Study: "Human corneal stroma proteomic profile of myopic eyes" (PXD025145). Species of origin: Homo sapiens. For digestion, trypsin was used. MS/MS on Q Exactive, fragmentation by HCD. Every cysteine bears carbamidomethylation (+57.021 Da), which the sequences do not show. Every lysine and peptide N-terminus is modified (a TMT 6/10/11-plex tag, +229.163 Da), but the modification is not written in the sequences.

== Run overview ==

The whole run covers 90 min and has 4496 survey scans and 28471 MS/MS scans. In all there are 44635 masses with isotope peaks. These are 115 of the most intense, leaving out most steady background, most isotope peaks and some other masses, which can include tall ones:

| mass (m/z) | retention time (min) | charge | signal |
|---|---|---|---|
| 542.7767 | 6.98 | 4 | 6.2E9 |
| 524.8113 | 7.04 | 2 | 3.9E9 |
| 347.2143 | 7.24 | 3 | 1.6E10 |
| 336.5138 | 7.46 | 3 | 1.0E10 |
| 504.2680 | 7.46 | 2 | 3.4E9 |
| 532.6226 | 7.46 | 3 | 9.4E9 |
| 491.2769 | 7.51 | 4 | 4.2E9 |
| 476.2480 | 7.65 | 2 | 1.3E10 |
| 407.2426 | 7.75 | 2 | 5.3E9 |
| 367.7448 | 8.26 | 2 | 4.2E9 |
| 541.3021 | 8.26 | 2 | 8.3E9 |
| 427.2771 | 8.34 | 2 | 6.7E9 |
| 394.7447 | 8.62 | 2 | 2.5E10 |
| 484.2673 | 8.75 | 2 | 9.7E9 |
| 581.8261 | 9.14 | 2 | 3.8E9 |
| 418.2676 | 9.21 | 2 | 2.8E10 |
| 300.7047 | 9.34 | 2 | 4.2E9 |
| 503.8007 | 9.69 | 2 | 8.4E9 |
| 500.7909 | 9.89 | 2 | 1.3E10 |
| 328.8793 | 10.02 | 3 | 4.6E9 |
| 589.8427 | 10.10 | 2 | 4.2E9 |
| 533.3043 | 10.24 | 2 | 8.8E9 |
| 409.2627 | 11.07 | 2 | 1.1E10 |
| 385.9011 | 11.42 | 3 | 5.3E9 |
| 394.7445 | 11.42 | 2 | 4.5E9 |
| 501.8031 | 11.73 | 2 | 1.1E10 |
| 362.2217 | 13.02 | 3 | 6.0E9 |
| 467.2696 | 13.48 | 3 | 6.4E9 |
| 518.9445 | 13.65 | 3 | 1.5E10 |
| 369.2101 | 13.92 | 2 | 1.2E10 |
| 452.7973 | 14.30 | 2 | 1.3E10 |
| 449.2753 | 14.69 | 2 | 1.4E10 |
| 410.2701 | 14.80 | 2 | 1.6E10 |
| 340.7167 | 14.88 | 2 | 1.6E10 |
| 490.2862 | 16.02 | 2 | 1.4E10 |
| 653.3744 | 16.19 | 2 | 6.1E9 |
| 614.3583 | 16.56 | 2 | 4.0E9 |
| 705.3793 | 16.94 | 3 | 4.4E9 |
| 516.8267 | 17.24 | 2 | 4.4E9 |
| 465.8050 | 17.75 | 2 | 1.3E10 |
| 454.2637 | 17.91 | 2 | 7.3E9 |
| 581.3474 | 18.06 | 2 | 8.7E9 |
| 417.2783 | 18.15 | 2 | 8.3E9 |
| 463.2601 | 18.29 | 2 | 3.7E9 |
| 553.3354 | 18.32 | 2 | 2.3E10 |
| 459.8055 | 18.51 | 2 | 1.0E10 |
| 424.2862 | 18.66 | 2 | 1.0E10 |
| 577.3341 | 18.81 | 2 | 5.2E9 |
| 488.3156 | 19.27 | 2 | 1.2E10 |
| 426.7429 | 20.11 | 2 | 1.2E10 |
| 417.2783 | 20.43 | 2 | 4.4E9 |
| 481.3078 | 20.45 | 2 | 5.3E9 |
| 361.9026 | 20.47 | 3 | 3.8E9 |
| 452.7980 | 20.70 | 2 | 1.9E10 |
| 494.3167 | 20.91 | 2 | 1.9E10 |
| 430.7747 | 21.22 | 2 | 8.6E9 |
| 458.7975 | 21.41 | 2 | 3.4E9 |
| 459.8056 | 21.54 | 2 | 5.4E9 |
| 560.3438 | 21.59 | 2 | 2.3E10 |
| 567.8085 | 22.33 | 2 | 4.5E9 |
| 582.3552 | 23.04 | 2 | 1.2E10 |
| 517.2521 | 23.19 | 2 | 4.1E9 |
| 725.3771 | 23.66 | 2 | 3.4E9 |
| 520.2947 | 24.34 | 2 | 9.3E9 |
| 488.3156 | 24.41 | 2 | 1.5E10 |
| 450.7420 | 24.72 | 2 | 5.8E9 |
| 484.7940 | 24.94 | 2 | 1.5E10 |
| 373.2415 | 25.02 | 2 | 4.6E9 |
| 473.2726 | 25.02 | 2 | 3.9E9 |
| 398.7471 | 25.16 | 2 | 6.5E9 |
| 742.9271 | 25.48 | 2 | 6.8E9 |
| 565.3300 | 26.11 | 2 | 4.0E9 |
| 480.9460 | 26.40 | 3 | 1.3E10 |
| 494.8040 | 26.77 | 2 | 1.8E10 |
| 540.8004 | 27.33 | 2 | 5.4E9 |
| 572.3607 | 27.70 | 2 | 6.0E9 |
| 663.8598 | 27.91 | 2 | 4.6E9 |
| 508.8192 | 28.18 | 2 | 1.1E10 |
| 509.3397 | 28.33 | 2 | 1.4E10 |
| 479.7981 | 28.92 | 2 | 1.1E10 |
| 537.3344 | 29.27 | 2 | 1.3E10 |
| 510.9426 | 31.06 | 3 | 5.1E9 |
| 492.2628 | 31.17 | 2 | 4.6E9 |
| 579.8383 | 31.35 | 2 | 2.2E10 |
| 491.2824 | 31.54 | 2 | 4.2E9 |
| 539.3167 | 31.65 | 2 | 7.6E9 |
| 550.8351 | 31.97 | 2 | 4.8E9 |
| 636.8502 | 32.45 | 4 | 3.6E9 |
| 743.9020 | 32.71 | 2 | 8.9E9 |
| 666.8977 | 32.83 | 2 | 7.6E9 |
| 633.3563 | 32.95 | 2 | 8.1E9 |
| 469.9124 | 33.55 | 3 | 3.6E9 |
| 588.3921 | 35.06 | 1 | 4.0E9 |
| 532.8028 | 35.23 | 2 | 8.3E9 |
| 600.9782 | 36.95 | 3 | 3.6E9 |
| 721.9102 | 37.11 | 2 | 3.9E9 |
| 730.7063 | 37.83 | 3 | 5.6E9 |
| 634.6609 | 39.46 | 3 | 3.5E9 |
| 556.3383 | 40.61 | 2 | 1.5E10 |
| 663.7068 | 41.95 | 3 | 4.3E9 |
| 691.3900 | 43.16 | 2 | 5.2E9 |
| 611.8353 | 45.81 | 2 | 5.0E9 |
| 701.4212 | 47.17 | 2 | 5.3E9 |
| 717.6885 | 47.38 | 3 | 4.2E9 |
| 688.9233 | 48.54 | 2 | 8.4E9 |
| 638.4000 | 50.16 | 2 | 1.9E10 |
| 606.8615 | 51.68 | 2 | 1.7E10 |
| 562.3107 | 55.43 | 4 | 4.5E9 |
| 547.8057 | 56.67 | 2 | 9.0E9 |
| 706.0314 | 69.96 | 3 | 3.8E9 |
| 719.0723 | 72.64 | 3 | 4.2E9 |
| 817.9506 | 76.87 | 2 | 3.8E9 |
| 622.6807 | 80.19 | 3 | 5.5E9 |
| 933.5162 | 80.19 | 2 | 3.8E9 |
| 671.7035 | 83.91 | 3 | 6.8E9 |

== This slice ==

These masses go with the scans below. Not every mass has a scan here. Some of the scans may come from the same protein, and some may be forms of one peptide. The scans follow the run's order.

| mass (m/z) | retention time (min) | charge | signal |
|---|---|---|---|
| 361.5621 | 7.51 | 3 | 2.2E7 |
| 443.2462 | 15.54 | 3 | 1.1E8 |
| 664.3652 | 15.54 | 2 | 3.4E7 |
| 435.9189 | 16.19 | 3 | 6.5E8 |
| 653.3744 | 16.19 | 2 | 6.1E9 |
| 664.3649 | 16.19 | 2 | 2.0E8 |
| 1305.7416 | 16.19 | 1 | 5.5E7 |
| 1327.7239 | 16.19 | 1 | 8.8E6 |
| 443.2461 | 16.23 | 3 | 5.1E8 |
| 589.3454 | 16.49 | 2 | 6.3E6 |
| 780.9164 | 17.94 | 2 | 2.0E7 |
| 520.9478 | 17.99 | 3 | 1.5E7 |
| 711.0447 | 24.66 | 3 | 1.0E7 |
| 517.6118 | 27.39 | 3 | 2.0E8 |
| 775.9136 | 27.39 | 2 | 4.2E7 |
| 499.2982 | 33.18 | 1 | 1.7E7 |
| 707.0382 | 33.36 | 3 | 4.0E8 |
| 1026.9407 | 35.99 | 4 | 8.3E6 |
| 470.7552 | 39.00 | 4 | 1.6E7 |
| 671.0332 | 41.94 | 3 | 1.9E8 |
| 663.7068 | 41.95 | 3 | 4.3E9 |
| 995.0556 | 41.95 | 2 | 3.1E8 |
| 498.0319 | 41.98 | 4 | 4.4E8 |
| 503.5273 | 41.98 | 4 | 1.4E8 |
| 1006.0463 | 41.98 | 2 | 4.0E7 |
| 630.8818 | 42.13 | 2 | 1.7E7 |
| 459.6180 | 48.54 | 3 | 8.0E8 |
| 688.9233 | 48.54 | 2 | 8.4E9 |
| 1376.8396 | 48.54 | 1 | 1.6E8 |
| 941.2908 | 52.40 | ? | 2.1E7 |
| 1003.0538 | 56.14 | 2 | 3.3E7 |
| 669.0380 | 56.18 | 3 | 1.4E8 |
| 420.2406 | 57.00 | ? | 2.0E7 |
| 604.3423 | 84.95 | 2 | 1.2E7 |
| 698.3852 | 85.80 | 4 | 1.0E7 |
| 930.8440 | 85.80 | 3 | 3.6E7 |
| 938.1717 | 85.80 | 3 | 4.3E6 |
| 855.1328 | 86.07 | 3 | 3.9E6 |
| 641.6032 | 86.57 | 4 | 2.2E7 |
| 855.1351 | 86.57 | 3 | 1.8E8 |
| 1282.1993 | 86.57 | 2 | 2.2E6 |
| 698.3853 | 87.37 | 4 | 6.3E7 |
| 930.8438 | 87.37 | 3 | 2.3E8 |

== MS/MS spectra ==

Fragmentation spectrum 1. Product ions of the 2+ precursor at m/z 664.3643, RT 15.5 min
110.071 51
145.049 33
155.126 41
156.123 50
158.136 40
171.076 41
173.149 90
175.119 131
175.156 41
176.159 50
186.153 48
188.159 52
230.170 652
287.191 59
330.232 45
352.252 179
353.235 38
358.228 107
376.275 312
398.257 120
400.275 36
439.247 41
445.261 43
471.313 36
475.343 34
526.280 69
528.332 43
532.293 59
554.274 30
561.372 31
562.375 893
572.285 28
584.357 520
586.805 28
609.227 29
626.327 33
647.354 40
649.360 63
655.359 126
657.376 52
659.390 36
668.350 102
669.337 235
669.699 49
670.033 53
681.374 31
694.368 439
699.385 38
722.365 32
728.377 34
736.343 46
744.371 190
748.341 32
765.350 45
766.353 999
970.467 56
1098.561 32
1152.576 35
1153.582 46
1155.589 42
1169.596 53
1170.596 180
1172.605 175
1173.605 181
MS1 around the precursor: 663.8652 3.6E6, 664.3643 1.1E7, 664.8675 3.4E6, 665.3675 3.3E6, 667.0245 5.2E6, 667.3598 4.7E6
Candidate: QSSPDSVK, carrying a sodium ion in place of a proton (+21.982 Da) at an undetermined site
Match confidence: 0.90
Protein: Collagen alpha-3(VI) chain (COL6A3, P12111)
Fragment matches: b5 at 766.353 | y3 at 562.375 | whole tag at 230.170 | y1 at 376.275 | precursor-H2O²⁺ at 655.359 | b1 at 358.228 | b3 at 532.293 | a1 at 330.232 | b2 at 445.261 | y4 at 699.385 | y2 at 475.343 | b5-H2O at 748.341 | y4-H2O at 681.374

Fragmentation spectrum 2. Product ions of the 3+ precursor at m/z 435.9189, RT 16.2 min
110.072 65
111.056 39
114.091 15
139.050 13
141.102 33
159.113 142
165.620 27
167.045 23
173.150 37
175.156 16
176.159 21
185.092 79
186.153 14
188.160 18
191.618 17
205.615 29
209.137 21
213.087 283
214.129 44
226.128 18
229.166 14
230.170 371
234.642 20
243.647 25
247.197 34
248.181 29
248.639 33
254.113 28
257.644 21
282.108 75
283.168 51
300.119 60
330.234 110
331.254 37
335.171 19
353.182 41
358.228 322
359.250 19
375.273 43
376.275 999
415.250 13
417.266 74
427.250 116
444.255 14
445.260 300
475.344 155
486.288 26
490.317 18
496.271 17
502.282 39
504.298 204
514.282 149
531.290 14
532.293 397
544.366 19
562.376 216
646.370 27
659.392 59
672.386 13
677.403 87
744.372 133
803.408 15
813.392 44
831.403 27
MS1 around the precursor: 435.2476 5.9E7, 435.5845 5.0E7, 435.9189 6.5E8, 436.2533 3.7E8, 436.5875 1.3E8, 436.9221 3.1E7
Compared with scan 1, the neutral mass is about 21.98 Da lighter. Shared peaks include scan 1's b1, b2, b3, y1, y2 and y3. Moved by the same mass: scan 1's b5 to 744.372, y4 to 677.403.
Candidate: QSSPDSVK
Match confidence: 0.99
Protein: Collagen alpha-3(VI) chain (COL6A3, P12111)
Fragment matches: y1 at 376.275 | b3 at 532.293 | whole tag at 230.170 | b1 at 358.228 | b2 at 445.260 | PD internal at 213.087 | y3 at 562.376 | a3 at 504.298 | y2 at 475.344 | b3-H2O at 514.282 | b5 at 744.372 | b2-H2O at 427.250 | a1 at 330.234 | y4 at 677.403 | SP internal at 185.092 | SPD-H2O internal at 282.108 | a2 at 417.266 | SPD internal at 300.119 | y4-H2O at 659.392 | b6-H2O at 813.392 | b6 at 831.403 | y1-NH3 at 359.250 | y3-H2O at 544.366 | a6 at 803.408

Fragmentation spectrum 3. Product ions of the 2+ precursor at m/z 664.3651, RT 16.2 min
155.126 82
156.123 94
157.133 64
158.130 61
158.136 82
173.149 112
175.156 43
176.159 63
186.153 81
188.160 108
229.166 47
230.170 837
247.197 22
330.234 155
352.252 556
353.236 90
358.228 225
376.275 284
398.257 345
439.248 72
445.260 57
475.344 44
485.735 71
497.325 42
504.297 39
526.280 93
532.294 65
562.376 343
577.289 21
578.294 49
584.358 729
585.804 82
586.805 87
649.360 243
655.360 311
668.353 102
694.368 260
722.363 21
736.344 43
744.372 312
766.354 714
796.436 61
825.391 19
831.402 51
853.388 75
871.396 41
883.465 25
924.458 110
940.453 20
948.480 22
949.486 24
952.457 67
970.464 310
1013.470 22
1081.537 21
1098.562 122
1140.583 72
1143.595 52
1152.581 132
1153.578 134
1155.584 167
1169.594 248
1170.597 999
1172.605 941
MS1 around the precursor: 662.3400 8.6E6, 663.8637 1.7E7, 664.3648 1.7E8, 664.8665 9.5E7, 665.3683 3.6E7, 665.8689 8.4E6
Same precursor as scan 1. The peaks in common include scan 1's b1, b2, b3, b5, y1, y2 and y3.
Candidate: QSSPDSVK plus a sodium ion in place of a proton (+21.982 Da), site not determined
Match confidence: 0.90
Protein: Collagen alpha-3(VI) chain (COL6A3, P12111)
Fragment matches: whole tag at 230.170 | b5 at 766.354 | y3 at 562.376 | precursor-H2O²⁺ at 655.360 | y1 at 376.275 | b1 at 358.228 | a1 at 330.234 | a7 at 924.458 | b6 at 853.388 | b7 at 952.457 | b3 at 532.294 | y5 at 796.436 | b2 at 445.260 | y2 at 475.344 | a3 at 504.297 | y6 at 883.465 | a6 at 825.391

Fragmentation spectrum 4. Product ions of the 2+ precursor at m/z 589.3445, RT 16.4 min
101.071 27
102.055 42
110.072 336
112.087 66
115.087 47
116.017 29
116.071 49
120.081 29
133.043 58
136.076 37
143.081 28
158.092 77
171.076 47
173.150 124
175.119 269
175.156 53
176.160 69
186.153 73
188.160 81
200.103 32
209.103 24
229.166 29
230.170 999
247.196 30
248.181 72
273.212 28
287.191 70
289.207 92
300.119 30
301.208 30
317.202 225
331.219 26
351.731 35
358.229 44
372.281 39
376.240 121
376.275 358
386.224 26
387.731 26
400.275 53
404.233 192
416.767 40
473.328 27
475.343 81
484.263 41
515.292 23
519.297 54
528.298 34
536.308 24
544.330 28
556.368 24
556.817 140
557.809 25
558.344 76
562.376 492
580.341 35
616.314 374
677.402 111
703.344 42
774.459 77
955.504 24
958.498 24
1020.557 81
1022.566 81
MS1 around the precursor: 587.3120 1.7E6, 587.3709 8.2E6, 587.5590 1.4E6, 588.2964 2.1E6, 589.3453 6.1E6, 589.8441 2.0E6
Compared with scan 2, this peptide measures about 128.06 Da lighter. Shared peaks include scan 2's y1, y2, y3 and y4. Moved by the same mass: that scan's b2 to 317.202 (b1 here), b3 to 404.233 (b2 here), b5 to 616.314 (b4 here), b6 to 703.344 (b5 here).
Candidate: SSPDSVK
Match confidence: 0.99
Protein: Collagen alpha-3(VI) chain (COL6A3, P12111)
Fragment matches: whole tag at 230.170 | y3 at 562.376 | b4 at 616.314 | y1 at 376.275 | b1 at 317.202 | b2 at 404.233 | a2 at 376.240 | y4 at 677.402 | a1 at 289.207 | y2 at 475.343 | y5 at 774.459 | b5 at 703.344 | precursor-H2O²⁺ at 580.341 | SPD internal at 300.119 | y5²⁺ at 387.731 | b2-H2O at 386.224

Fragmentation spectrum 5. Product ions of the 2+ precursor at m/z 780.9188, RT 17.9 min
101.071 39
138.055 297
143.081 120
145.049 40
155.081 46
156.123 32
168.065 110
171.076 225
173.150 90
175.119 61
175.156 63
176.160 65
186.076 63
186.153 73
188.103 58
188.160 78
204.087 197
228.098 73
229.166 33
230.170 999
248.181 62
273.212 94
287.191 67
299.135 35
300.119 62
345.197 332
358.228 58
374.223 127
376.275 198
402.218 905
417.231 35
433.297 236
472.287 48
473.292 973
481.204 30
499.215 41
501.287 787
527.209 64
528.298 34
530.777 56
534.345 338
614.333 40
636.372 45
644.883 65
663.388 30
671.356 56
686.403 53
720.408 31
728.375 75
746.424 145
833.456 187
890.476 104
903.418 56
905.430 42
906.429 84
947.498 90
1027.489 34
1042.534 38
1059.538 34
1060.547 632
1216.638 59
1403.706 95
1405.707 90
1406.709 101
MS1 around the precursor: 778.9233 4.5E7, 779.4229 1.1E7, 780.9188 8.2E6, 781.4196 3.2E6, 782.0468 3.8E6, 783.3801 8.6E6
Candidate: DGVP(ox)GGP(ox)GETGK
Match confidence: 0.90
Protein: Collagen alpha-3(VI) chain (COL6A3, P12111)
Fragment matches: whole tag at 230.170 | a3 at 473.292 | b2 at 402.218 | b3 at 501.287 | y9 at 1060.547 | y3 at 534.345 | b1 at 345.197 | y2 at 433.297 | P(ox)G internal at 171.076 | y1 at 376.275 | y6 at 833.456 | a2 at 374.223 | P(ox)G-CO internal at 143.081 | y7 at 890.476 | y8 at 947.498 | b6 at 728.375 | P(ox)GG internal at 228.098 | P(ox)GGP(ox)GE internal at 527.209 | P(ox)GE internal at 300.119 | y11 at 1216.638 | b5 at 671.356 | y9²⁺ at 530.777 | b4 at 614.333 | y9-H2O at 1042.534 | y6²⁺ at 417.231 | b9 at 1027.489 | y5 at 720.408 | y4 at 663.388

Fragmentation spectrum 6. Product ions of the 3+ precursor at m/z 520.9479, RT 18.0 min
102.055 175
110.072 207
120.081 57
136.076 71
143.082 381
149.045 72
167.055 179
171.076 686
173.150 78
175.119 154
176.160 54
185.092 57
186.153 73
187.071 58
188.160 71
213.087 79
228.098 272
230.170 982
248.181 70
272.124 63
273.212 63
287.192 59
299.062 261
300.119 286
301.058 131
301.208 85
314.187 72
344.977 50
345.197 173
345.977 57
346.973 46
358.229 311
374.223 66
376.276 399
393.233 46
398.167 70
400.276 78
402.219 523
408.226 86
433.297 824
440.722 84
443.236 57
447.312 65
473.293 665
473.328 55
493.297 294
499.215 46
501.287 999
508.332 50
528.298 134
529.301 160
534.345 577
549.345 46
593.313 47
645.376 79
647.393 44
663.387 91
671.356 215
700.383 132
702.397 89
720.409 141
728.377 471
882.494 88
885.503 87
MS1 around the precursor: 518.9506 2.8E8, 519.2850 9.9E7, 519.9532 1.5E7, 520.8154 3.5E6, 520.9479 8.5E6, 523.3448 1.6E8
The same neutral mass as scan 5, in a different charge state and at about the same time. The peaks in common include that scan's b3, b5, b6, y1, y2, y3, y4 and y5.
Candidate: DGVP(ox)GGP(ox)GETGK
Match confidence: 0.75
Protein: Collagen alpha-3(VI) chain (COL6A3, P12111), if the peptide is right
Fragment matches: b3 at 501.287 | whole tag at 230.170 | y2 at 433.297 | P(ox)G internal at 171.076 | a3 at 473.293 | y3 at 534.345 | b2 at 402.219 | b6 at 728.377 | y1 at 376.276 | P(ox)G-CO internal at 143.082 | P(ox)GE internal at 300.119 | P(ox)GG internal at 228.098 | b5 at 671.356 | imm(E) at 102.055 | b1 at 345.197 | y5 at 720.409 | a6 at 700.383 | y4 at 663.387 | y5-H2O at 702.397 | y6-H2O²⁺ at 408.226 | y4-H2O at 645.376 | P(ox)GGP(ox)G internal at 398.167 | a2 at 374.223 | GE internal at 187.071

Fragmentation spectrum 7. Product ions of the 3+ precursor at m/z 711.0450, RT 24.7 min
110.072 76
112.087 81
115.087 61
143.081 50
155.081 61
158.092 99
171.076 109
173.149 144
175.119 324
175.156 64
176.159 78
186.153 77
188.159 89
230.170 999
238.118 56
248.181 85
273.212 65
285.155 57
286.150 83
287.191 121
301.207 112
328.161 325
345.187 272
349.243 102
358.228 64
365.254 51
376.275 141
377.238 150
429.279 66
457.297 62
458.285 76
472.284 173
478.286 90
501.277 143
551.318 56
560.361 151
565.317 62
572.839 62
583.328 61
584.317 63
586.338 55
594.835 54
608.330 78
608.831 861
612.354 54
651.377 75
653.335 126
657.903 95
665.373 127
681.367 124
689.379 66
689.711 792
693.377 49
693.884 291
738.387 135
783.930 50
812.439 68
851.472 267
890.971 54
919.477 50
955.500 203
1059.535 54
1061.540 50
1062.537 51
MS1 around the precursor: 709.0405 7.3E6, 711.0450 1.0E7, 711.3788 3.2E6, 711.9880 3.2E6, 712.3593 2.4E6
Candidate: GP(ox)KGETGDLGPM(ox)GVP(ox)GR
Match confidence: 0.60
Close rivals: GP(ox)KGETGDLGP(ox)MGVP(ox)GR (confidence 0.10)
Positional isomers that this scan does not fully resolve.
Protein: Collagen alpha-3(VI) chain (COL6A3, P12111), if the peptide is right
Fragment matches, assuming the first: whole tag at 230.170 | b8²⁺ at 608.831 | precursor-CH4SO³⁺ at 689.711 | y3-NH3 at 328.161 | y1 at 175.119 | b10²⁺ at 693.884 | y3 at 345.187 | y9-CH4SO at 851.472 | b5²⁺ at 472.284 | y5 at 501.277 | y8-CH4SO at 738.387 | b9²⁺ at 665.373 | y7-CH4SO at 681.367 | b1 at 287.191 | y1-NH3 at 158.092 | imm(R-NH3) at 112.087 | y6-CH4SO at 584.317 | b7²⁺ at 551.318

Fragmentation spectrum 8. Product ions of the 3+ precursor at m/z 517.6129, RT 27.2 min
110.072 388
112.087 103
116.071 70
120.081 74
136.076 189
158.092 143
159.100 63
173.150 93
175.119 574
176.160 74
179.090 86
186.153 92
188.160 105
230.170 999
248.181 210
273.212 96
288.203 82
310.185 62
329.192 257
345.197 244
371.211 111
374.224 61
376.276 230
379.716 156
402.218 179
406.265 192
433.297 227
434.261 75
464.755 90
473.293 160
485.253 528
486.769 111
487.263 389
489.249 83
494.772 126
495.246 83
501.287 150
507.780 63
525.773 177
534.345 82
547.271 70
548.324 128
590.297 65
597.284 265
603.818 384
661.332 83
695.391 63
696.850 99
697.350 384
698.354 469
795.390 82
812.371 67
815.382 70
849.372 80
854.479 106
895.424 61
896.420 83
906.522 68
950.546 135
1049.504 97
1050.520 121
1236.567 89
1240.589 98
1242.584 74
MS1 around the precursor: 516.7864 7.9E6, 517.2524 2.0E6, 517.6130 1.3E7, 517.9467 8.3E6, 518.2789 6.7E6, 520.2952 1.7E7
Against scan 5, this peptide measures about 10.01 Da lighter. Shared peaks include that scan's b1, b2, b3, y1, y2 and y3. Moved by the same mass, divided by the ion's charge: scan 5's y9²⁺ to 525.773.
Candidate: DGVPGGPGETGK + a sodium ion in place of a proton (+21.982 Da) (site open)
Match confidence: 0.90
Protein: Collagen alpha-3(VI) chain (COL6A3, P12111)
Fragment matches: whole tag at 230.170 | y11²⁺ at 603.818 | b1 at 345.197 | y1 at 376.276 | y2 at 433.297 | b2 at 402.218 | y9²⁺ at 525.773 | a3 at 473.293 | b3 at 501.287 | y3 at 534.345 | a2 at 374.224

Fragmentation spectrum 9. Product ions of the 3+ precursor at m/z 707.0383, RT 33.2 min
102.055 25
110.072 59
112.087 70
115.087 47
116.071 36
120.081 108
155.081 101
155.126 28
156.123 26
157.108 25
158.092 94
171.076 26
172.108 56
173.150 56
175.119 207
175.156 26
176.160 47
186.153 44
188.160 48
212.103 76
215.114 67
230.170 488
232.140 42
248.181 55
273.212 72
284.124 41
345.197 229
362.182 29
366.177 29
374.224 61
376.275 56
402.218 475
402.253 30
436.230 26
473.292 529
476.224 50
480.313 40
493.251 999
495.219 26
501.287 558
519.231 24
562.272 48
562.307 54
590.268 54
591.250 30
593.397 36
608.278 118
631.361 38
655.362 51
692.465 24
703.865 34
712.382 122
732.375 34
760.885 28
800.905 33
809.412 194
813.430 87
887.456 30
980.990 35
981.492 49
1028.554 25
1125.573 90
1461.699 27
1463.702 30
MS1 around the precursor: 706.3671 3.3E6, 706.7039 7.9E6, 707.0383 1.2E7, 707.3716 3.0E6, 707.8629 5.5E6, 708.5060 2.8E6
Candidate: DGVPGGPGETGKN(deam)GGFGR via the M+1 peak
Match confidence: 0.90
Protein: Collagen alpha-3(VI) chain (COL6A3, P12111)
Fragment matches: y5 at 493.251 | b3 at 501.287 | a3 at 473.292 | whole tag at 230.170 | b2 at 402.218 | b1 at 345.197 | y1 at 175.119 | y15²⁺ at 809.412 | b6 at 712.382 | y6 at 608.278 | imm(F) at 120.081 | PG internal at 155.081 | y1-NH3 at 158.092 | b13²⁺ at 813.430 | PGG internal at 212.103 | imm(R-NH3) at 112.087 | y2-NH3 at 215.114 | a2 at 374.224 | y9²⁺ at 562.307 | b5 at 655.362 | y5-NH3 at 476.224 | y2 at 232.140 | PGE internal at 284.124 | TGKN(deam) internal at 631.361 | y13²⁺ at 732.375 | y12²⁺ at 703.865 | y15-NH3²⁺ at 800.905 | y6-NH3 at 591.250 | y17²⁺ at 887.456 | y3-NH3 at 362.182 | PGGPG internal at 366.177 | y14²⁺ at 760.885 | y4 at 436.230 | PGGPGE internal at 495.219 | imm(E) at 102.055 | y1-H2O at 157.108

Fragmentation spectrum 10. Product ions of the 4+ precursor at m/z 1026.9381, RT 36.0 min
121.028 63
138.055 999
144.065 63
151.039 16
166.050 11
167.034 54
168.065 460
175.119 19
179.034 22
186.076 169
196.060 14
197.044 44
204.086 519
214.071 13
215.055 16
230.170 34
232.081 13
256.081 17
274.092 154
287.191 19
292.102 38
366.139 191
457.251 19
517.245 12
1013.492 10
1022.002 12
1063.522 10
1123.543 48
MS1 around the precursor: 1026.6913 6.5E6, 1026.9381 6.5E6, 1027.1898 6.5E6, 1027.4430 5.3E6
Candidate: none found

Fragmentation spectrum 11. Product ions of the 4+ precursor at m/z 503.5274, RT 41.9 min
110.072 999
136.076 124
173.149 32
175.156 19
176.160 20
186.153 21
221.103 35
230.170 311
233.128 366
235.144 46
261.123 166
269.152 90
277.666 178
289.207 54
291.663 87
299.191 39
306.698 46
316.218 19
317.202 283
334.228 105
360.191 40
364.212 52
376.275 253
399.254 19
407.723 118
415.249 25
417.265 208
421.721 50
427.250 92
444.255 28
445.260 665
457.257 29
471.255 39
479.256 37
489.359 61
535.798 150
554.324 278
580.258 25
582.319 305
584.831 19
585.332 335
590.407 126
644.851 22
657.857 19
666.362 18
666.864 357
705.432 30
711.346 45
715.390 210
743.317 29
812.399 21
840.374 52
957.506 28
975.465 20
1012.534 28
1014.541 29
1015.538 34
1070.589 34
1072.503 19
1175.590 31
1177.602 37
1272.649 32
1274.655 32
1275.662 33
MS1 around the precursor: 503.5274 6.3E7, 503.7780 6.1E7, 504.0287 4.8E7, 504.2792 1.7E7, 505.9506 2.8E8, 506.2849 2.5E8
Candidate: SQHPYVLTEDTLK with a sodium ion in place of a proton (+21.982 Da) (unlocalised)
Match confidence: 0.90
Protein: Collagen alpha-3(VI) chain (COL6A3, P12111)
Fragment matches: imm(H) at 110.072 | b2 at 445.260 | PY-CO internal at 233.128 | y9²⁺ at 666.864 | y8²⁺ at 585.332 | whole tag at 230.170 | b3 at 582.319 | b1 at 317.202 | a3 at 554.324 | y1 at 376.275 | y10²⁺ at 715.390 | a2 at 417.265 | PY internal at 261.123 | y7²⁺ at 535.798 | y3 at 590.407 | imm(Y) at 136.076 | b2-H2O at 427.250 | b3²⁺ at 291.663 | y2 at 489.359 | a1 at 289.207 | y4²⁺ at 364.212 | b5²⁺ at 421.721 | b10²⁺ at 711.346 | PYV internal at 360.191 | b6²⁺ at 471.255 | y6²⁺ at 479.256 | y7 at 1070.589 | y6 at 957.506 | y9-H2O²⁺ at 657.857

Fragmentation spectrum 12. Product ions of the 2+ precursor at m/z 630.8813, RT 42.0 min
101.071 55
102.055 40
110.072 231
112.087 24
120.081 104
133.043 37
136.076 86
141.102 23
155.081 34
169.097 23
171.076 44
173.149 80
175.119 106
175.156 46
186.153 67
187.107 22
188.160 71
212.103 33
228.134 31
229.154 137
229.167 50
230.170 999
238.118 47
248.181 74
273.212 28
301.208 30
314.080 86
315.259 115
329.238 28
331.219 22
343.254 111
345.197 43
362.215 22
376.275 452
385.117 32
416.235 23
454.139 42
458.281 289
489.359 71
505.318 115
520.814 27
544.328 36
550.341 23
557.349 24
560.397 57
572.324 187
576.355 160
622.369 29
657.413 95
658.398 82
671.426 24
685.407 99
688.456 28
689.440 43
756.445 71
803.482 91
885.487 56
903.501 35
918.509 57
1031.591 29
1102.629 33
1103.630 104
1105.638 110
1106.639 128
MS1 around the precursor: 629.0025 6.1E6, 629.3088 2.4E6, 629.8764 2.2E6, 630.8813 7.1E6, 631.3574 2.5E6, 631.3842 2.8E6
Candidate: LDNIAEK
Match confidence: 0.99
Protein: Collagen alpha-3(VI) chain (COL6A3, P12111)
Fragment matches: whole tag at 230.170 | y1 at 376.275 | b2 at 458.281 | b3 at 572.324 | y3 at 576.355 | a1 at 315.259 | y2 at 505.318 | b1 at 343.254 | b4 at 685.407 | a4 at 657.413 | y5 at 803.482 | b5 at 756.445 | y6 at 918.509 | b6 at 885.487 | y4 at 689.440 | imm(E) at 102.055 | a3 at 544.328 | precursor-NH3²⁺ at 622.369 | y4-H2O at 671.426

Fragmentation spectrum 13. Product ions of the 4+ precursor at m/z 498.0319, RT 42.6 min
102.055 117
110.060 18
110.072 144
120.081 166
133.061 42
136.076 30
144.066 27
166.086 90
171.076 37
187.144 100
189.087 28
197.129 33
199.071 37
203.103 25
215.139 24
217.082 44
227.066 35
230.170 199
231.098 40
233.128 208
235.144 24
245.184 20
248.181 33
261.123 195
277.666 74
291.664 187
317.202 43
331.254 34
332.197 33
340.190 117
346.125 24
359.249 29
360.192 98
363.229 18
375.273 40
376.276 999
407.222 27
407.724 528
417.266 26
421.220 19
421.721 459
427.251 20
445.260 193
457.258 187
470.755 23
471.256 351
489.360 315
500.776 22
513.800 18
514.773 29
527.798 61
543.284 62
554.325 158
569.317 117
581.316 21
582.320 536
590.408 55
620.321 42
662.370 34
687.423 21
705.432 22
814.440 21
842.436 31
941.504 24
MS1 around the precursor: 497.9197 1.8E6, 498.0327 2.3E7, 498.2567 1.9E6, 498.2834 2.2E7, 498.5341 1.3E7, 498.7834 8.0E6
Compared with scan 11, the neutral mass is about 21.98 Da lighter. Shared peaks include that scan's b2, b3, b3²⁺, b5²⁺, b6²⁺, y1, y2 and y3.
Candidate: SQHPYVLTEDTLK
Match confidence: 0.99
Protein: Collagen alpha-3(VI) chain (COL6A3, P12111)
Fragment matches: y1 at 376.276 | b3 at 582.320 | b5²⁺ at 421.721 | b6²⁺ at 471.256 | y2 at 489.360 | PY-CO internal at 233.128 | whole tag at 230.170 | PY internal at 261.123 | b2 at 445.260 | b3²⁺ at 291.664 | a3 at 554.325 | imm(H) at 110.072 | imm(E) at 102.055 | b4²⁺ at 340.190 | b8-H2O²⁺ at 569.317 | LT-CO internal at 187.144 | PYV internal at 360.192 | b7²⁺ at 527.798 | y3 at 590.408 | DT internal at 217.082 | b1 at 317.202 | TE internal at 231.098 | DT-H2O internal at 199.071 | LT-H2O internal at 197.129 | b5 at 842.436 | imm(Y) at 136.076 | y1-NH3 at 359.249 | DT-CO internal at 189.087 | a2 at 417.266 | TE-CO internal at 203.103 | TED internal at 346.125 | LT internal at 215.139 | b6 at 941.504 | y4 at 705.432 | a5 at 814.440 | y4-H2O at 687.423 | y2²⁺ at 245.184 | b2-H2O at 427.251

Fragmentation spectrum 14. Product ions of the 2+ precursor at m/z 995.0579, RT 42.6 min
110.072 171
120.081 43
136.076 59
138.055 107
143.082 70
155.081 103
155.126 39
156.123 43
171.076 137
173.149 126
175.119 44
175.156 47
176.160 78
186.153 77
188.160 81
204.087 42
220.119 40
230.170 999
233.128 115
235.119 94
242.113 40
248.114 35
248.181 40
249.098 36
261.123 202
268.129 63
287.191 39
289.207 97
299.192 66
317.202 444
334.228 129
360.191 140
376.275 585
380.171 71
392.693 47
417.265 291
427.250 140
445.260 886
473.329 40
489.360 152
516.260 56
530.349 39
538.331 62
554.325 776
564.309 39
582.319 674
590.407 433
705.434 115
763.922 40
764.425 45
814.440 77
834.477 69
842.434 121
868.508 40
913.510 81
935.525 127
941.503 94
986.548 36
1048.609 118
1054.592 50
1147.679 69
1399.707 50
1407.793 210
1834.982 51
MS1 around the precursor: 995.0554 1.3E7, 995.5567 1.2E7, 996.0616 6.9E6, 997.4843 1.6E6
The same neutral mass as scan 13, at another charge and at about the same time. Recurring here: that scan's b2, b3, b5, b6, y1, y2, y3 and y4.
Candidate: SQHPYVLTEDTLK
Match confidence: 0.99
Protein: Collagen alpha-3(VI) chain (COL6A3, P12111)
Fragment matches: whole tag at 230.170 | b2 at 445.260 | a3 at 554.325 | b3 at 582.319 | y1 at 376.275 | b1 at 317.202 | y3 at 590.407 | a2 at 417.265 | y10 at 1407.793 | PY internal at 261.123 | imm(H) at 110.072 | y2 at 489.360 | b2-H2O at 427.250 | PYV internal at 360.191 | y6 at 935.525 | b5 at 842.434 | y7 at 1048.609 | PY-CO internal at 233.128 | y4 at 705.434 | a1 at 289.207 | b6 at 941.503 | HP internal at 235.119 | a6 at 913.510 | a5 at 814.440 | y5 at 834.477 | y8 at 1147.679 | imm(Y) at 136.076 | b10 at 1399.707 | b7 at 1054.592 | y11-H2O²⁺ M+1 at 764.425 | y11-H2O²⁺ at 763.922 | b3-H2O at 564.309 | precursor-NH3²⁺ at 986.548

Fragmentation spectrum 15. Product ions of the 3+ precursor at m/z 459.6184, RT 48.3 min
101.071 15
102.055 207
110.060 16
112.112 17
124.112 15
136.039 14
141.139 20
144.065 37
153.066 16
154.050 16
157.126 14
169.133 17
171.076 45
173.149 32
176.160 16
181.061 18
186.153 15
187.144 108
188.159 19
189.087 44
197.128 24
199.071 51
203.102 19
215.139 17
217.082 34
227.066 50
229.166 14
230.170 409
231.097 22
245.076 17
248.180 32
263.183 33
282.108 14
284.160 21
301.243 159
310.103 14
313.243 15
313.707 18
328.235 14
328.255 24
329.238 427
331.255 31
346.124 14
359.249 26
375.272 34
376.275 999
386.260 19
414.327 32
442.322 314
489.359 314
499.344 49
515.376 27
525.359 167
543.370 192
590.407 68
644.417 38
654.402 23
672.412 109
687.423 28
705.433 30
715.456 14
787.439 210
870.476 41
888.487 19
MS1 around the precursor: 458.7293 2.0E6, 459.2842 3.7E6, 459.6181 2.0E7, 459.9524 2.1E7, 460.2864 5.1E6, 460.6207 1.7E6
Against scan 13, the neutral mass is about 612.27 Da lighter. Shared peaks include scan 13's y1, y2, y3 and y4. Shifted by that mass: that scan's b6 to 329.238 (b1 here).
Candidate: VLTEDTLK
Match confidence: 0.99
Protein: Collagen alpha-3(VI) chain (COL6A3, P12111)
Fragment matches: y1 at 376.275 | b1 at 329.238 | whole tag at 230.170 | y2 at 489.359 | b2 at 442.322 | b5 at 787.439 | imm(E) at 102.055 | b3 at 543.370 | b3-H2O at 525.359 | a1 at 301.243 | b4 at 672.412 | LT-CO internal at 187.144 | y3 at 590.407 | DT-H2O internal at 199.071 | ED-H2O internal at 227.066 | DT-CO internal at 189.087 | b6-H2O at 870.476 | a4 at 644.417 | DT internal at 217.082 | a2 at 414.327 | y4 at 705.433 | y4-H2O at 687.423 | a3 at 515.376 | y1-NH3 at 359.249 | LT-H2O internal at 197.128 | b4-H2O at 654.402 | TE internal at 231.097 | b6 at 888.487 | TE-CO internal at 203.102 | LT internal at 215.139 | ED internal at 245.076 | TED internal at 346.124

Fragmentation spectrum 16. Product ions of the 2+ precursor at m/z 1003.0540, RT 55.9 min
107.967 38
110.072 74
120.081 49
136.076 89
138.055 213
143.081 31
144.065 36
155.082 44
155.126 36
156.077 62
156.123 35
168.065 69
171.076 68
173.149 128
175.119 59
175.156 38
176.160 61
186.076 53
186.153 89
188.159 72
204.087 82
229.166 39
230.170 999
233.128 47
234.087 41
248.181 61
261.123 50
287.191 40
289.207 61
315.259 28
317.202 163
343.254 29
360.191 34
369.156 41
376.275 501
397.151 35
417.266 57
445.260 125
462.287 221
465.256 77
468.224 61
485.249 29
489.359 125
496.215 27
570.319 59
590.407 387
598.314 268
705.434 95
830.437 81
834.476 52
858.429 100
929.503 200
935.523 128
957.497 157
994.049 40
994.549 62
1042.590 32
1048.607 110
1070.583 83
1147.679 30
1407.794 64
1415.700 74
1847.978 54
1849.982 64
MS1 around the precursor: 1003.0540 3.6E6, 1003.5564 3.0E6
Against scan 14, the neutral mass is about 15.99 Da heavier. Recurring here: that scan's y2, y3, y4, y5, y6, y7, y8 and y10. Shifted by that mass: scan 14's b3 to 598.314, b5 to 858.429, b6 to 957.497, b7 to 1070.583, b10 to 1415.700.
Candidate: SQH(ox)PYVLTEDTLK
Match confidence: 0.90
Protein: Collagen alpha-3(VI) chain (COL6A3, P12111)
Fragment matches: whole tag at 230.170 | y1 at 376.275 | y3 at 590.407 | b3 at 598.314 | a6 at 929.503 | b1 at 317.202 | b6 at 957.497 | y6 at 935.523 | b2 at 445.260 | y2 at 489.359 | y7 at 1048.607 | b5 at 858.429 | y4 at 705.434 | imm(Y) at 136.076 | b7 at 1070.583 | a5 at 830.437 | b10 at 1415.700 | imm(H) at 110.072 | y10 at 1407.794 | precursor-H2O²⁺ M+1 at 994.549 | a1 at 289.207 | a3 at 570.319 | a2 at 417.266 | y5 at 834.476 | PY internal at 261.123 | PY-CO internal at 233.128 | precursor-H2O²⁺ at 994.049 | PYV internal at 360.191 | a7 at 1042.590 | y8 at 1147.679

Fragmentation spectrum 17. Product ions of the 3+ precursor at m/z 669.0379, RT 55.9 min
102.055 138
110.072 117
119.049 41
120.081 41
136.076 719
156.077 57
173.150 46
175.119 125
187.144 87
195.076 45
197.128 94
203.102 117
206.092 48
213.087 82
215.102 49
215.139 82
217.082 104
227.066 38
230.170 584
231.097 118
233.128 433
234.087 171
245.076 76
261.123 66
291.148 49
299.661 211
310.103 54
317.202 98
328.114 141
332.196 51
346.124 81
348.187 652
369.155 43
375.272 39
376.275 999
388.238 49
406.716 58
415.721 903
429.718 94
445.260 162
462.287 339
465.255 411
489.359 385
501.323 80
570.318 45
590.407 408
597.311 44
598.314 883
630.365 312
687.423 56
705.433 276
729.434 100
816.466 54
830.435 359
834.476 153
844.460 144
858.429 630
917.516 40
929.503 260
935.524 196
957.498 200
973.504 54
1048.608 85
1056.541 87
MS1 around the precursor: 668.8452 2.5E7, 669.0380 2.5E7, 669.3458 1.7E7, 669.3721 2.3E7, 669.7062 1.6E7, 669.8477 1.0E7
The same neutral mass as scan 16, in a different charge state and at about the same time. Recurring here: scan 16's b6, y1, y2, y3, y4, y5, y6 and y7.
Candidate: SQH(ox)PYVLTEDTLK
Match confidence: 0.90
Protein: Collagen alpha-3(VI) chain (COL6A3, P12111)
Fragment matches: y1 at 376.275 | b3 at 598.314 | imm(Y) at 136.076 | b4²⁺ at 348.187 | b5 at 858.429 | whole tag at 230.170 | PY-CO internal at 233.128 | y3 at 590.407 | y2 at 489.359 | a5 at 830.435 | y4 at 705.433 | a6 at 929.503 | b3²⁺ at 299.661 | b6 at 957.498 | y6 at 935.524 | b2 at 445.260 | y5 at 834.476 | TED-H2O internal at 328.114 | imm(E) at 102.055 | TE internal at 231.097 | TE-CO internal at 203.102 | imm(H) at 110.072 | DT internal at 217.082 | b1 at 317.202 | LT-H2O internal at 197.128 | b5²⁺ at 429.718 | LT-CO internal at 187.144 | y7 at 1048.608 | LT internal at 215.139 | TE-H2O internal at 213.087 | TED internal at 346.124 | ED internal at 245.076 | PY internal at 261.123 | y4-H2O at 687.423 | y5-H2O at 816.466 | b3-NH3²⁺ at 291.148 | a3 at 570.318 | y6-H2O at 917.516 | ED-H2O internal at 227.066

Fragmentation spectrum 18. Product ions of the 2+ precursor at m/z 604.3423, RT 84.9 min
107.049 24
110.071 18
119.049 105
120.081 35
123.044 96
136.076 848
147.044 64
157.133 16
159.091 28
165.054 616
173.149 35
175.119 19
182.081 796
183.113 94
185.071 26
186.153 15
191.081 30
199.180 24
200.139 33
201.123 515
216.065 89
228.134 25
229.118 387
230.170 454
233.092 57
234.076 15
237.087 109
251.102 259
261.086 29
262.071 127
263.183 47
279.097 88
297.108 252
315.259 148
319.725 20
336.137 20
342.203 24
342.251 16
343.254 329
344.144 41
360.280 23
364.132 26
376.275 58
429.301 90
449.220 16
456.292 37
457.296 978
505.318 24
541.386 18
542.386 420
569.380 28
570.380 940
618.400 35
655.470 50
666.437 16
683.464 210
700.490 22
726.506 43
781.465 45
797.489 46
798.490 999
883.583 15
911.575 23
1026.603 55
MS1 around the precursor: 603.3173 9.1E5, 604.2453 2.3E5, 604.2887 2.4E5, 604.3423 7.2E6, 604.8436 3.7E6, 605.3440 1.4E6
Candidate: LNLLDLDY
Match confidence: 0.99
Protein: Collagen alpha-3(VI) chain (COL6A3, P12111)
Fragment matches: b5 at 798.490 | b2 at 457.296 | b3 at 570.380 | imm(Y) at 136.076 | y1 at 182.081 | LD-CO internal at 201.123 | whole tag at 230.170 | a3 at 542.386 | LD internal at 229.118 | b1 at 343.254 | y2 at 297.108 | b4 at 683.464 | a1 at 315.259 | a2 at 429.301 | y2-H2O at 279.097 | b7 at 1026.603 | a4 at 655.470 | b5-NH3 at 781.465 | DLD internal at 344.144 | NL-CO internal at 200.139 | NL internal at 228.134 | LLD internal at 342.203 | b6 at 911.575 | b4-NH3 at 666.437 | a6 at 883.583

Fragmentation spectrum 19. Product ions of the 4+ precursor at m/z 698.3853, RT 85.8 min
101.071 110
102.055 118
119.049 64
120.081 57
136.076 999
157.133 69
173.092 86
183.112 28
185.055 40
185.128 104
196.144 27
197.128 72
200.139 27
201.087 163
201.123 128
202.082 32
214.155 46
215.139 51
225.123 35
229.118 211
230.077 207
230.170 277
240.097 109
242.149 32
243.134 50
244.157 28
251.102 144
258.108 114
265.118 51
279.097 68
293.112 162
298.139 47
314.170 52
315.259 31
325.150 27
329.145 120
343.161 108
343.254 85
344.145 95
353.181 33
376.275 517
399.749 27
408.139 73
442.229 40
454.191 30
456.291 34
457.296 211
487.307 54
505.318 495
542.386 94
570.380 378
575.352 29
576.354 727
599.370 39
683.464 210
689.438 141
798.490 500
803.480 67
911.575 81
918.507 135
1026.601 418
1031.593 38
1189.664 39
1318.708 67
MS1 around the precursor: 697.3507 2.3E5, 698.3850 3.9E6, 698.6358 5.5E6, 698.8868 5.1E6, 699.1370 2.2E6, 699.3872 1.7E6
Compared with scan 12, this peptide measures about 1529.76 Da heavier. Recurring here: that scan's b1, y1, y2, y3, y4, y5 and y6.
Candidate: LNLLDLDYELAEQLDNIAEK
Match confidence: 0.99
Protein: Collagen alpha-3(VI) chain (COL6A3, P12111)
Fragment matches: imm(Y) at 136.076 | y3 at 576.354 | y1 at 376.275 | b5 at 798.490 | y2 at 505.318 | b7 at 1026.601 | b3 at 570.380 | whole tag at 230.170 | b2 at 457.296 | LD internal at 229.118 | b4 at 683.464 | DN internal at 230.077 | AE internal at 201.087 | YE internal at 293.112 | DY-CO internal at 251.102 | y4 at 689.438 | y6 at 918.507 | LD-CO internal at 201.123 | AEQ internal at 329.145 | imm(E) at 102.055 | EQ internal at 258.108 | imm(Q) at 101.071 | EQ-H2O internal at 240.097 | LDN internal at 343.161 | LA internal at 185.128 | DLD internal at 344.145 | a3 at 542.386 | AE-CO internal at 173.092 | b1 at 343.254 | b6 at 911.575 | DYE internal at 408.139 | LA-CO internal at 157.133 | DY internal at 279.097 | b9 at 1318.708 | y5 at 803.480 | y2-H2O at 487.307 | ELA internal at 314.170 | EL-CO internal at 215.139 | YE-CO internal at 265.118 | EL internal at 243.134 | QL-CO internal at 214.155 | LAEQ internal at 442.229 | b8 at 1189.664 | y7 at 1031.593 | EL-H2O internal at 225.123 | DN-CO internal at 202.082 | QL internal at 242.149 | a1 at 315.259 | y2-H2O²⁺ at 244.157

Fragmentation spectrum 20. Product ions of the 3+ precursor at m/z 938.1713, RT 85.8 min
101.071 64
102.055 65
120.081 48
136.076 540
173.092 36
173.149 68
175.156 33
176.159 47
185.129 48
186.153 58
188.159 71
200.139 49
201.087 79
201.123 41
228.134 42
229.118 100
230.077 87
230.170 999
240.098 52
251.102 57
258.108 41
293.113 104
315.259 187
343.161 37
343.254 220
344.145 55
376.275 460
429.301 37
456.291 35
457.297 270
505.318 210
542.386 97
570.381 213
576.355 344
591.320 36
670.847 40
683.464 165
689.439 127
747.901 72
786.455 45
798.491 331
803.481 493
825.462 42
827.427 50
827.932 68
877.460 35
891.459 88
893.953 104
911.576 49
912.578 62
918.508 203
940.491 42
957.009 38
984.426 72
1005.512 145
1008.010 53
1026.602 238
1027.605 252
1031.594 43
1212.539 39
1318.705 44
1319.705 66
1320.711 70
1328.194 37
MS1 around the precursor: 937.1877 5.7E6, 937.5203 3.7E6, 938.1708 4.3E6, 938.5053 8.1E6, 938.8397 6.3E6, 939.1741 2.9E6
Candidate: no reliable match

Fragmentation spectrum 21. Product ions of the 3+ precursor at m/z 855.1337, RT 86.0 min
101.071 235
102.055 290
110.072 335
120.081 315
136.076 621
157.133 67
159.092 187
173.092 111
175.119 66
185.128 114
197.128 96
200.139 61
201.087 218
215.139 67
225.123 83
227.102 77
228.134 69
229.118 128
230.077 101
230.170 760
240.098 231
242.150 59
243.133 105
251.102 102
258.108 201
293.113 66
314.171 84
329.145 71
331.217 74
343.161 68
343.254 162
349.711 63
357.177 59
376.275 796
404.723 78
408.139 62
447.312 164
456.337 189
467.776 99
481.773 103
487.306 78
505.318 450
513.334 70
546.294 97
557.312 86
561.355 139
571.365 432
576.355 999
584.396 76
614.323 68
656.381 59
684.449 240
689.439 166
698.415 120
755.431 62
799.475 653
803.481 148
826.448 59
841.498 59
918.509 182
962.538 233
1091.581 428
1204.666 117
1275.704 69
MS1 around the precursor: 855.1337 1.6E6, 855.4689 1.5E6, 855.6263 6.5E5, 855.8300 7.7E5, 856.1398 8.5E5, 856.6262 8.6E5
Relative to scan 19, the neutral mass is about 227.13 Da lighter. Recurring here: that scan's b1, y1, y2, y3, y4, y5 and y6. Moved by the same mass: scan 19's b4 to 456.337 (b2 here), b5 to 571.365 (b3 here), b6 to 684.449 (b4 here), b7 to 799.475 (b5 here), b8 to 962.538 (b6 here).
Candidate: LLDLDYELAEQLDNIAEK
Match confidence: 0.99
Protein: Collagen alpha-3(VI) chain (COL6A3, P12111)
Fragment matches: y3 at 576.355 | y1 at 376.275 | whole tag at 230.170 | b5 at 799.475 | imm(Y) at 136.076 | y2 at 505.318 | b3 at 571.365 | b7 at 1091.581 | imm(E) at 102.055 | b4 at 684.449 | imm(Q) at 101.071 | b6 at 962.538 | EQ-H2O internal at 240.098 | AE internal at 201.087 | EQ internal at 258.108 | b2 at 456.337 | y6 at 918.509 | y4 at 689.439 | b1 at 343.254 | y5 at 803.481 | LD internal at 229.118 | b8 at 1204.666 | LA internal at 185.128 | AE-CO internal at 173.092 | EL internal at 243.133 | DN internal at 230.077 | ELA internal at 314.171 | EL-H2O internal at 225.123 | y2-H2O at 487.306 | AEQ internal at 329.145 | NI internal at 228.134 | b9 at 1275.704 | LDN internal at 343.161 | LA-CO internal at 157.133 | EL-CO internal at 215.139 | YE internal at 293.113 | DYE internal at 408.139 | NI-CO internal at 200.139 | QLD internal at 357.177 | QL internal at 242.150

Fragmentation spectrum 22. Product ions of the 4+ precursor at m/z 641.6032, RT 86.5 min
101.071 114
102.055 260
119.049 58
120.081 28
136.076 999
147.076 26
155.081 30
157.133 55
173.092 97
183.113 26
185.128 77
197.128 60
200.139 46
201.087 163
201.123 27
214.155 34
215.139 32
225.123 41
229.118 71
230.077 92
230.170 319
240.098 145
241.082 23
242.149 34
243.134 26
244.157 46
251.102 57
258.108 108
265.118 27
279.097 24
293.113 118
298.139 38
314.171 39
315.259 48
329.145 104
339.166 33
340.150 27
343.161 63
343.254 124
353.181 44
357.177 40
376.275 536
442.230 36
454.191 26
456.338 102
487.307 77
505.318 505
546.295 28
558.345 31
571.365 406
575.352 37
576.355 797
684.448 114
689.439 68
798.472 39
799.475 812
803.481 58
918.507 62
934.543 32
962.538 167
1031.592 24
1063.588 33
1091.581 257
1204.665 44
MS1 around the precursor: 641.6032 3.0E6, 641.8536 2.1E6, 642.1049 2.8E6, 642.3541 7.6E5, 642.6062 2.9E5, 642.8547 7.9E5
Same neutral mass as scan 21, at another charge and at about the same time. The peaks in common include scan 21's b7, b8, y1, y2, y3, y4, y5 and y6.
Candidate: LLDLDYELAEQLDNIAEK
Match confidence: 0.99
Protein: Collagen alpha-3(VI) chain (COL6A3, P12111)
Fragment matches: imm(Y) at 136.076 | b5 at 799.475 | y3 at 576.355 | y1 at 376.275 | y2 at 505.318 | b3 at 571.365 | whole tag at 230.170 | imm(E) at 102.055 | b7 at 1091.581 | b6 at 962.538 | AE internal at 201.087 | EQ-H2O internal at 240.098 | b1 at 343.254 | YE internal at 293.113 | b4 at 684.448 | imm(Q) at 101.071 | EQ internal at 258.108 | AEQ internal at 329.145 | b2 at 456.338 | AE-CO internal at 173.092 | DN internal at 230.077 | LA internal at 185.128 | y2-H2O at 487.307 | LD internal at 229.118 | y4 at 689.439 | LDN internal at 343.161 | y6 at 918.507 | y5 at 803.481 | DY-CO internal at 251.102 | LA-CO internal at 157.133 | a1 at 315.259 | y2-H2O²⁺ at 244.157 | b8 at 1204.665 | EL-H2O internal at 225.123 | QLD internal at 357.177 | ELA internal at 314.171 | LAEQ internal at 442.230 | QL internal at 242.149 | QL-CO internal at 214.155 | a7 at 1063.588 | EL-CO internal at 215.139 | a6 at 934.543 | y3-H2O at 558.345 | YE-CO internal at 265.118 | LD-CO internal at 201.123 | EL internal at 243.134 | DY internal at 279.097 | y7 at 1031.592

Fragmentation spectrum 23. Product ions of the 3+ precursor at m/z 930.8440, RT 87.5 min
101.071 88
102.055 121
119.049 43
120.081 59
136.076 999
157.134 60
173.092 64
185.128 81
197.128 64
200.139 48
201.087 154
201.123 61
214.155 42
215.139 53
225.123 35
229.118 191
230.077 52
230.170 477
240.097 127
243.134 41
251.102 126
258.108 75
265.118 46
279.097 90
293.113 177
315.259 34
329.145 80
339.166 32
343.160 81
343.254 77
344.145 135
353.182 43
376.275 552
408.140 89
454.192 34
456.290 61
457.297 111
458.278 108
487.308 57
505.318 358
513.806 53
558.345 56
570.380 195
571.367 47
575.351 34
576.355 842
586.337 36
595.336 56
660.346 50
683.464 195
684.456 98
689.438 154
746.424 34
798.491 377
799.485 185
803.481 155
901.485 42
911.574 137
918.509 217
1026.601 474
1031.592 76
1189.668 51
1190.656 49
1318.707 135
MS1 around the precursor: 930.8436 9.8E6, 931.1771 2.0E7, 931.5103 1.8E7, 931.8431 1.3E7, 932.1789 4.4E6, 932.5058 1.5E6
Same neutral mass as scan 19, in a different charge state, but 2 min later. Recurring here: scan 19's b9, y1, y2, y3, y4, y5, y6 and y7.
Candidate: LNLLDLDYELAEQLDNIAEK
Match confidence: 0.99
Protein: Collagen alpha-3(VI) chain (COL6A3, P12111)
Fragment matches: imm(Y) at 136.076 | y3 at 576.355 | y1 at 376.275 | whole tag at 230.170 | b7 at 1026.601 | b5 at 798.491 | y2 at 505.318 | y6 at 918.509 | b3 at 570.380 | b4 at 683.464 | LD internal at 229.118 | YE internal at 293.113 | y5 at 803.481 | y4 at 689.438 | AE internal at 201.087 | b6 at 911.574 | DLD internal at 344.145 | b9 at 1318.707 | EQ-H2O internal at 240.097 | DY-CO internal at 251.102 | imm(E) at 102.055 | b2 at 457.297 | DY internal at 279.097 | DYE internal at 408.140 | imm(Q) at 101.071 | LDN internal at 343.160 | LA internal at 185.128 | AEQ internal at 329.145 | b1 at 343.254 | y7 at 1031.592 | EQ internal at 258.108 | AE-CO internal at 173.092 | LD-CO internal at 201.123 | LA-CO internal at 157.134 | y2-H2O at 487.308 | y3-H2O at 558.345 | EL-CO internal at 215.139 | DN internal at 230.077 | b8 at 1189.668 | YE-CO internal at 265.118 | y6-NH3 at 901.485 | EL internal at 243.134 | EL-H2O internal at 225.123 | a1 at 315.259

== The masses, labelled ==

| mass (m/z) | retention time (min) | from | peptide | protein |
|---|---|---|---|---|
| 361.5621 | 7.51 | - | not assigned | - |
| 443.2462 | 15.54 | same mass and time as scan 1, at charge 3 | QSSPDSVK + a sodium ion in place of a proton (+21.982 Da) (site open) | COL6A3 |
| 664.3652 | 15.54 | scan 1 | QSSPDSVK, carrying a sodium ion in place of a proton (+21.982 Da) at an undetermined site | COL6A3 |
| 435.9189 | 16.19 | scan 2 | QSSPDSVK | COL6A3 |
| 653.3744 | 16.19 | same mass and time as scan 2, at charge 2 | QSSPDSVK | COL6A3 |
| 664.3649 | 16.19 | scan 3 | QSSPDSVK, carrying a sodium ion in place of a proton (+21.982 Da) at an undetermined site | COL6A3 |
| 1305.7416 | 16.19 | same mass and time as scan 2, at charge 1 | QSSPDSVK | COL6A3 |
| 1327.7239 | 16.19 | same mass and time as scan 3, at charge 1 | QSSPDSVK plus a sodium ion in place of a proton (+21.982 Da), site not determined | COL6A3 |
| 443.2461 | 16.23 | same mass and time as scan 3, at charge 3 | QSSPDSVK and a sodium ion in place of a proton (+21.982 Da), position not fixed by the fragments | COL6A3 |
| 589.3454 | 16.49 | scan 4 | SSPDSVK | COL6A3 |
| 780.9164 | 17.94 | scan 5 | DGVP(ox)GGP(ox)GETGK | COL6A3 |
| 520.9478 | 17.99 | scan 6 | DGVP(ox)GGP(ox)GETGK (uncertain) | COL6A3, if the peptide is right |
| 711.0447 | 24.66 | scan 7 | GP(ox)KGETGDLGPM(ox)GVP(ox)GR (uncertain) | COL6A3, if the peptide is right |
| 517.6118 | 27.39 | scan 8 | DGVPGGPGETGK and a sodium ion in place of a proton (+21.982 Da), position not fixed by the fragments | COL6A3 |
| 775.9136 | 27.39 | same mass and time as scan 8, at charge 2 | DGVPGGPGETGK and a sodium ion in place of a proton (+21.982 Da), position not fixed by the fragments | COL6A3 |
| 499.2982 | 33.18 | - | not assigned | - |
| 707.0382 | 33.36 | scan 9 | DGVPGGPGETGKN(deam)GGFGR via the M+1 peak | COL6A3 |
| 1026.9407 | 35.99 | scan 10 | not assigned | - |
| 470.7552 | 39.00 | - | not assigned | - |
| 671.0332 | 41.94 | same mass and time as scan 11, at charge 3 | SQHPYVLTEDTLK, carrying a sodium ion in place of a proton (+21.982 Da) at an undetermined site | COL6A3 |
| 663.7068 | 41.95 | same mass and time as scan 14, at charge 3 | SQHPYVLTEDTLK | COL6A3 |
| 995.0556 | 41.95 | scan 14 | SQHPYVLTEDTLK | COL6A3 |
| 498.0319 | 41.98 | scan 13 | SQHPYVLTEDTLK | COL6A3 |
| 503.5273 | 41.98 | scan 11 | SQHPYVLTEDTLK plus a sodium ion in place of a proton (+21.982 Da), site not determined | COL6A3 |
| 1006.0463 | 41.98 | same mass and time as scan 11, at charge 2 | SQHPYVLTEDTLK with a sodium ion in place of a proton (+21.982 Da) (unlocalised) | COL6A3 |
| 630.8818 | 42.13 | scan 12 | LDNIAEK | COL6A3 |
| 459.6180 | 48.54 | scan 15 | VLTEDTLK | COL6A3 |
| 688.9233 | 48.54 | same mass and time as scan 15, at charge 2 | VLTEDTLK | COL6A3 |
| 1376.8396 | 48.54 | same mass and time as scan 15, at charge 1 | VLTEDTLK | COL6A3 |
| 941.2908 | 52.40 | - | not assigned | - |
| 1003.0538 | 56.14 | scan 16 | SQH(ox)PYVLTEDTLK | COL6A3 |
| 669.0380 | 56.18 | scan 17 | SQH(ox)PYVLTEDTLK | COL6A3 |
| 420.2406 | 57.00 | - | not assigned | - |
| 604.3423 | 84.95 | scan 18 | LNLLDLDY | COL6A3 |
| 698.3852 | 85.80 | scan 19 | LNLLDLDYELAEQLDNIAEK | COL6A3 |
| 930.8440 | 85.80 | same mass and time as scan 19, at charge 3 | LNLLDLDYELAEQLDNIAEK | COL6A3 |
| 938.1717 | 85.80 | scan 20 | not assigned | - |
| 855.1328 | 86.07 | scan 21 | LLDLDYELAEQLDNIAEK | COL6A3 |
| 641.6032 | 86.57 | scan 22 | LLDLDYELAEQLDNIAEK | COL6A3 |
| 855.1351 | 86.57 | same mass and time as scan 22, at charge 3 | LLDLDYELAEQLDNIAEK | COL6A3 |
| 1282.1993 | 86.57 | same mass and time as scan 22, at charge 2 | LLDLDYELAEQLDNIAEK | COL6A3 |
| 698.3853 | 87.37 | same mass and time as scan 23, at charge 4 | LNLLDLDYELAEQLDNIAEK | COL6A3 |
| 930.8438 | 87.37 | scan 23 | LNLLDLDYELAEQLDNIAEK | COL6A3 |

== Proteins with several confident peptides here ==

- Scans 1, 2, 3, 4, 5, 8, 9, 11, 12, 13, 14, 15, 16, 17, 18, 19, 21, 22 and 23: 10 peptides of Collagen alpha-3(VI) chain (COL6A3, P12111). These scans cover residues 1919-1931, 1939-1946, 2008-2027 and 2185-2202 of its 3177 residues. Scans 6 and 7 may belong here too.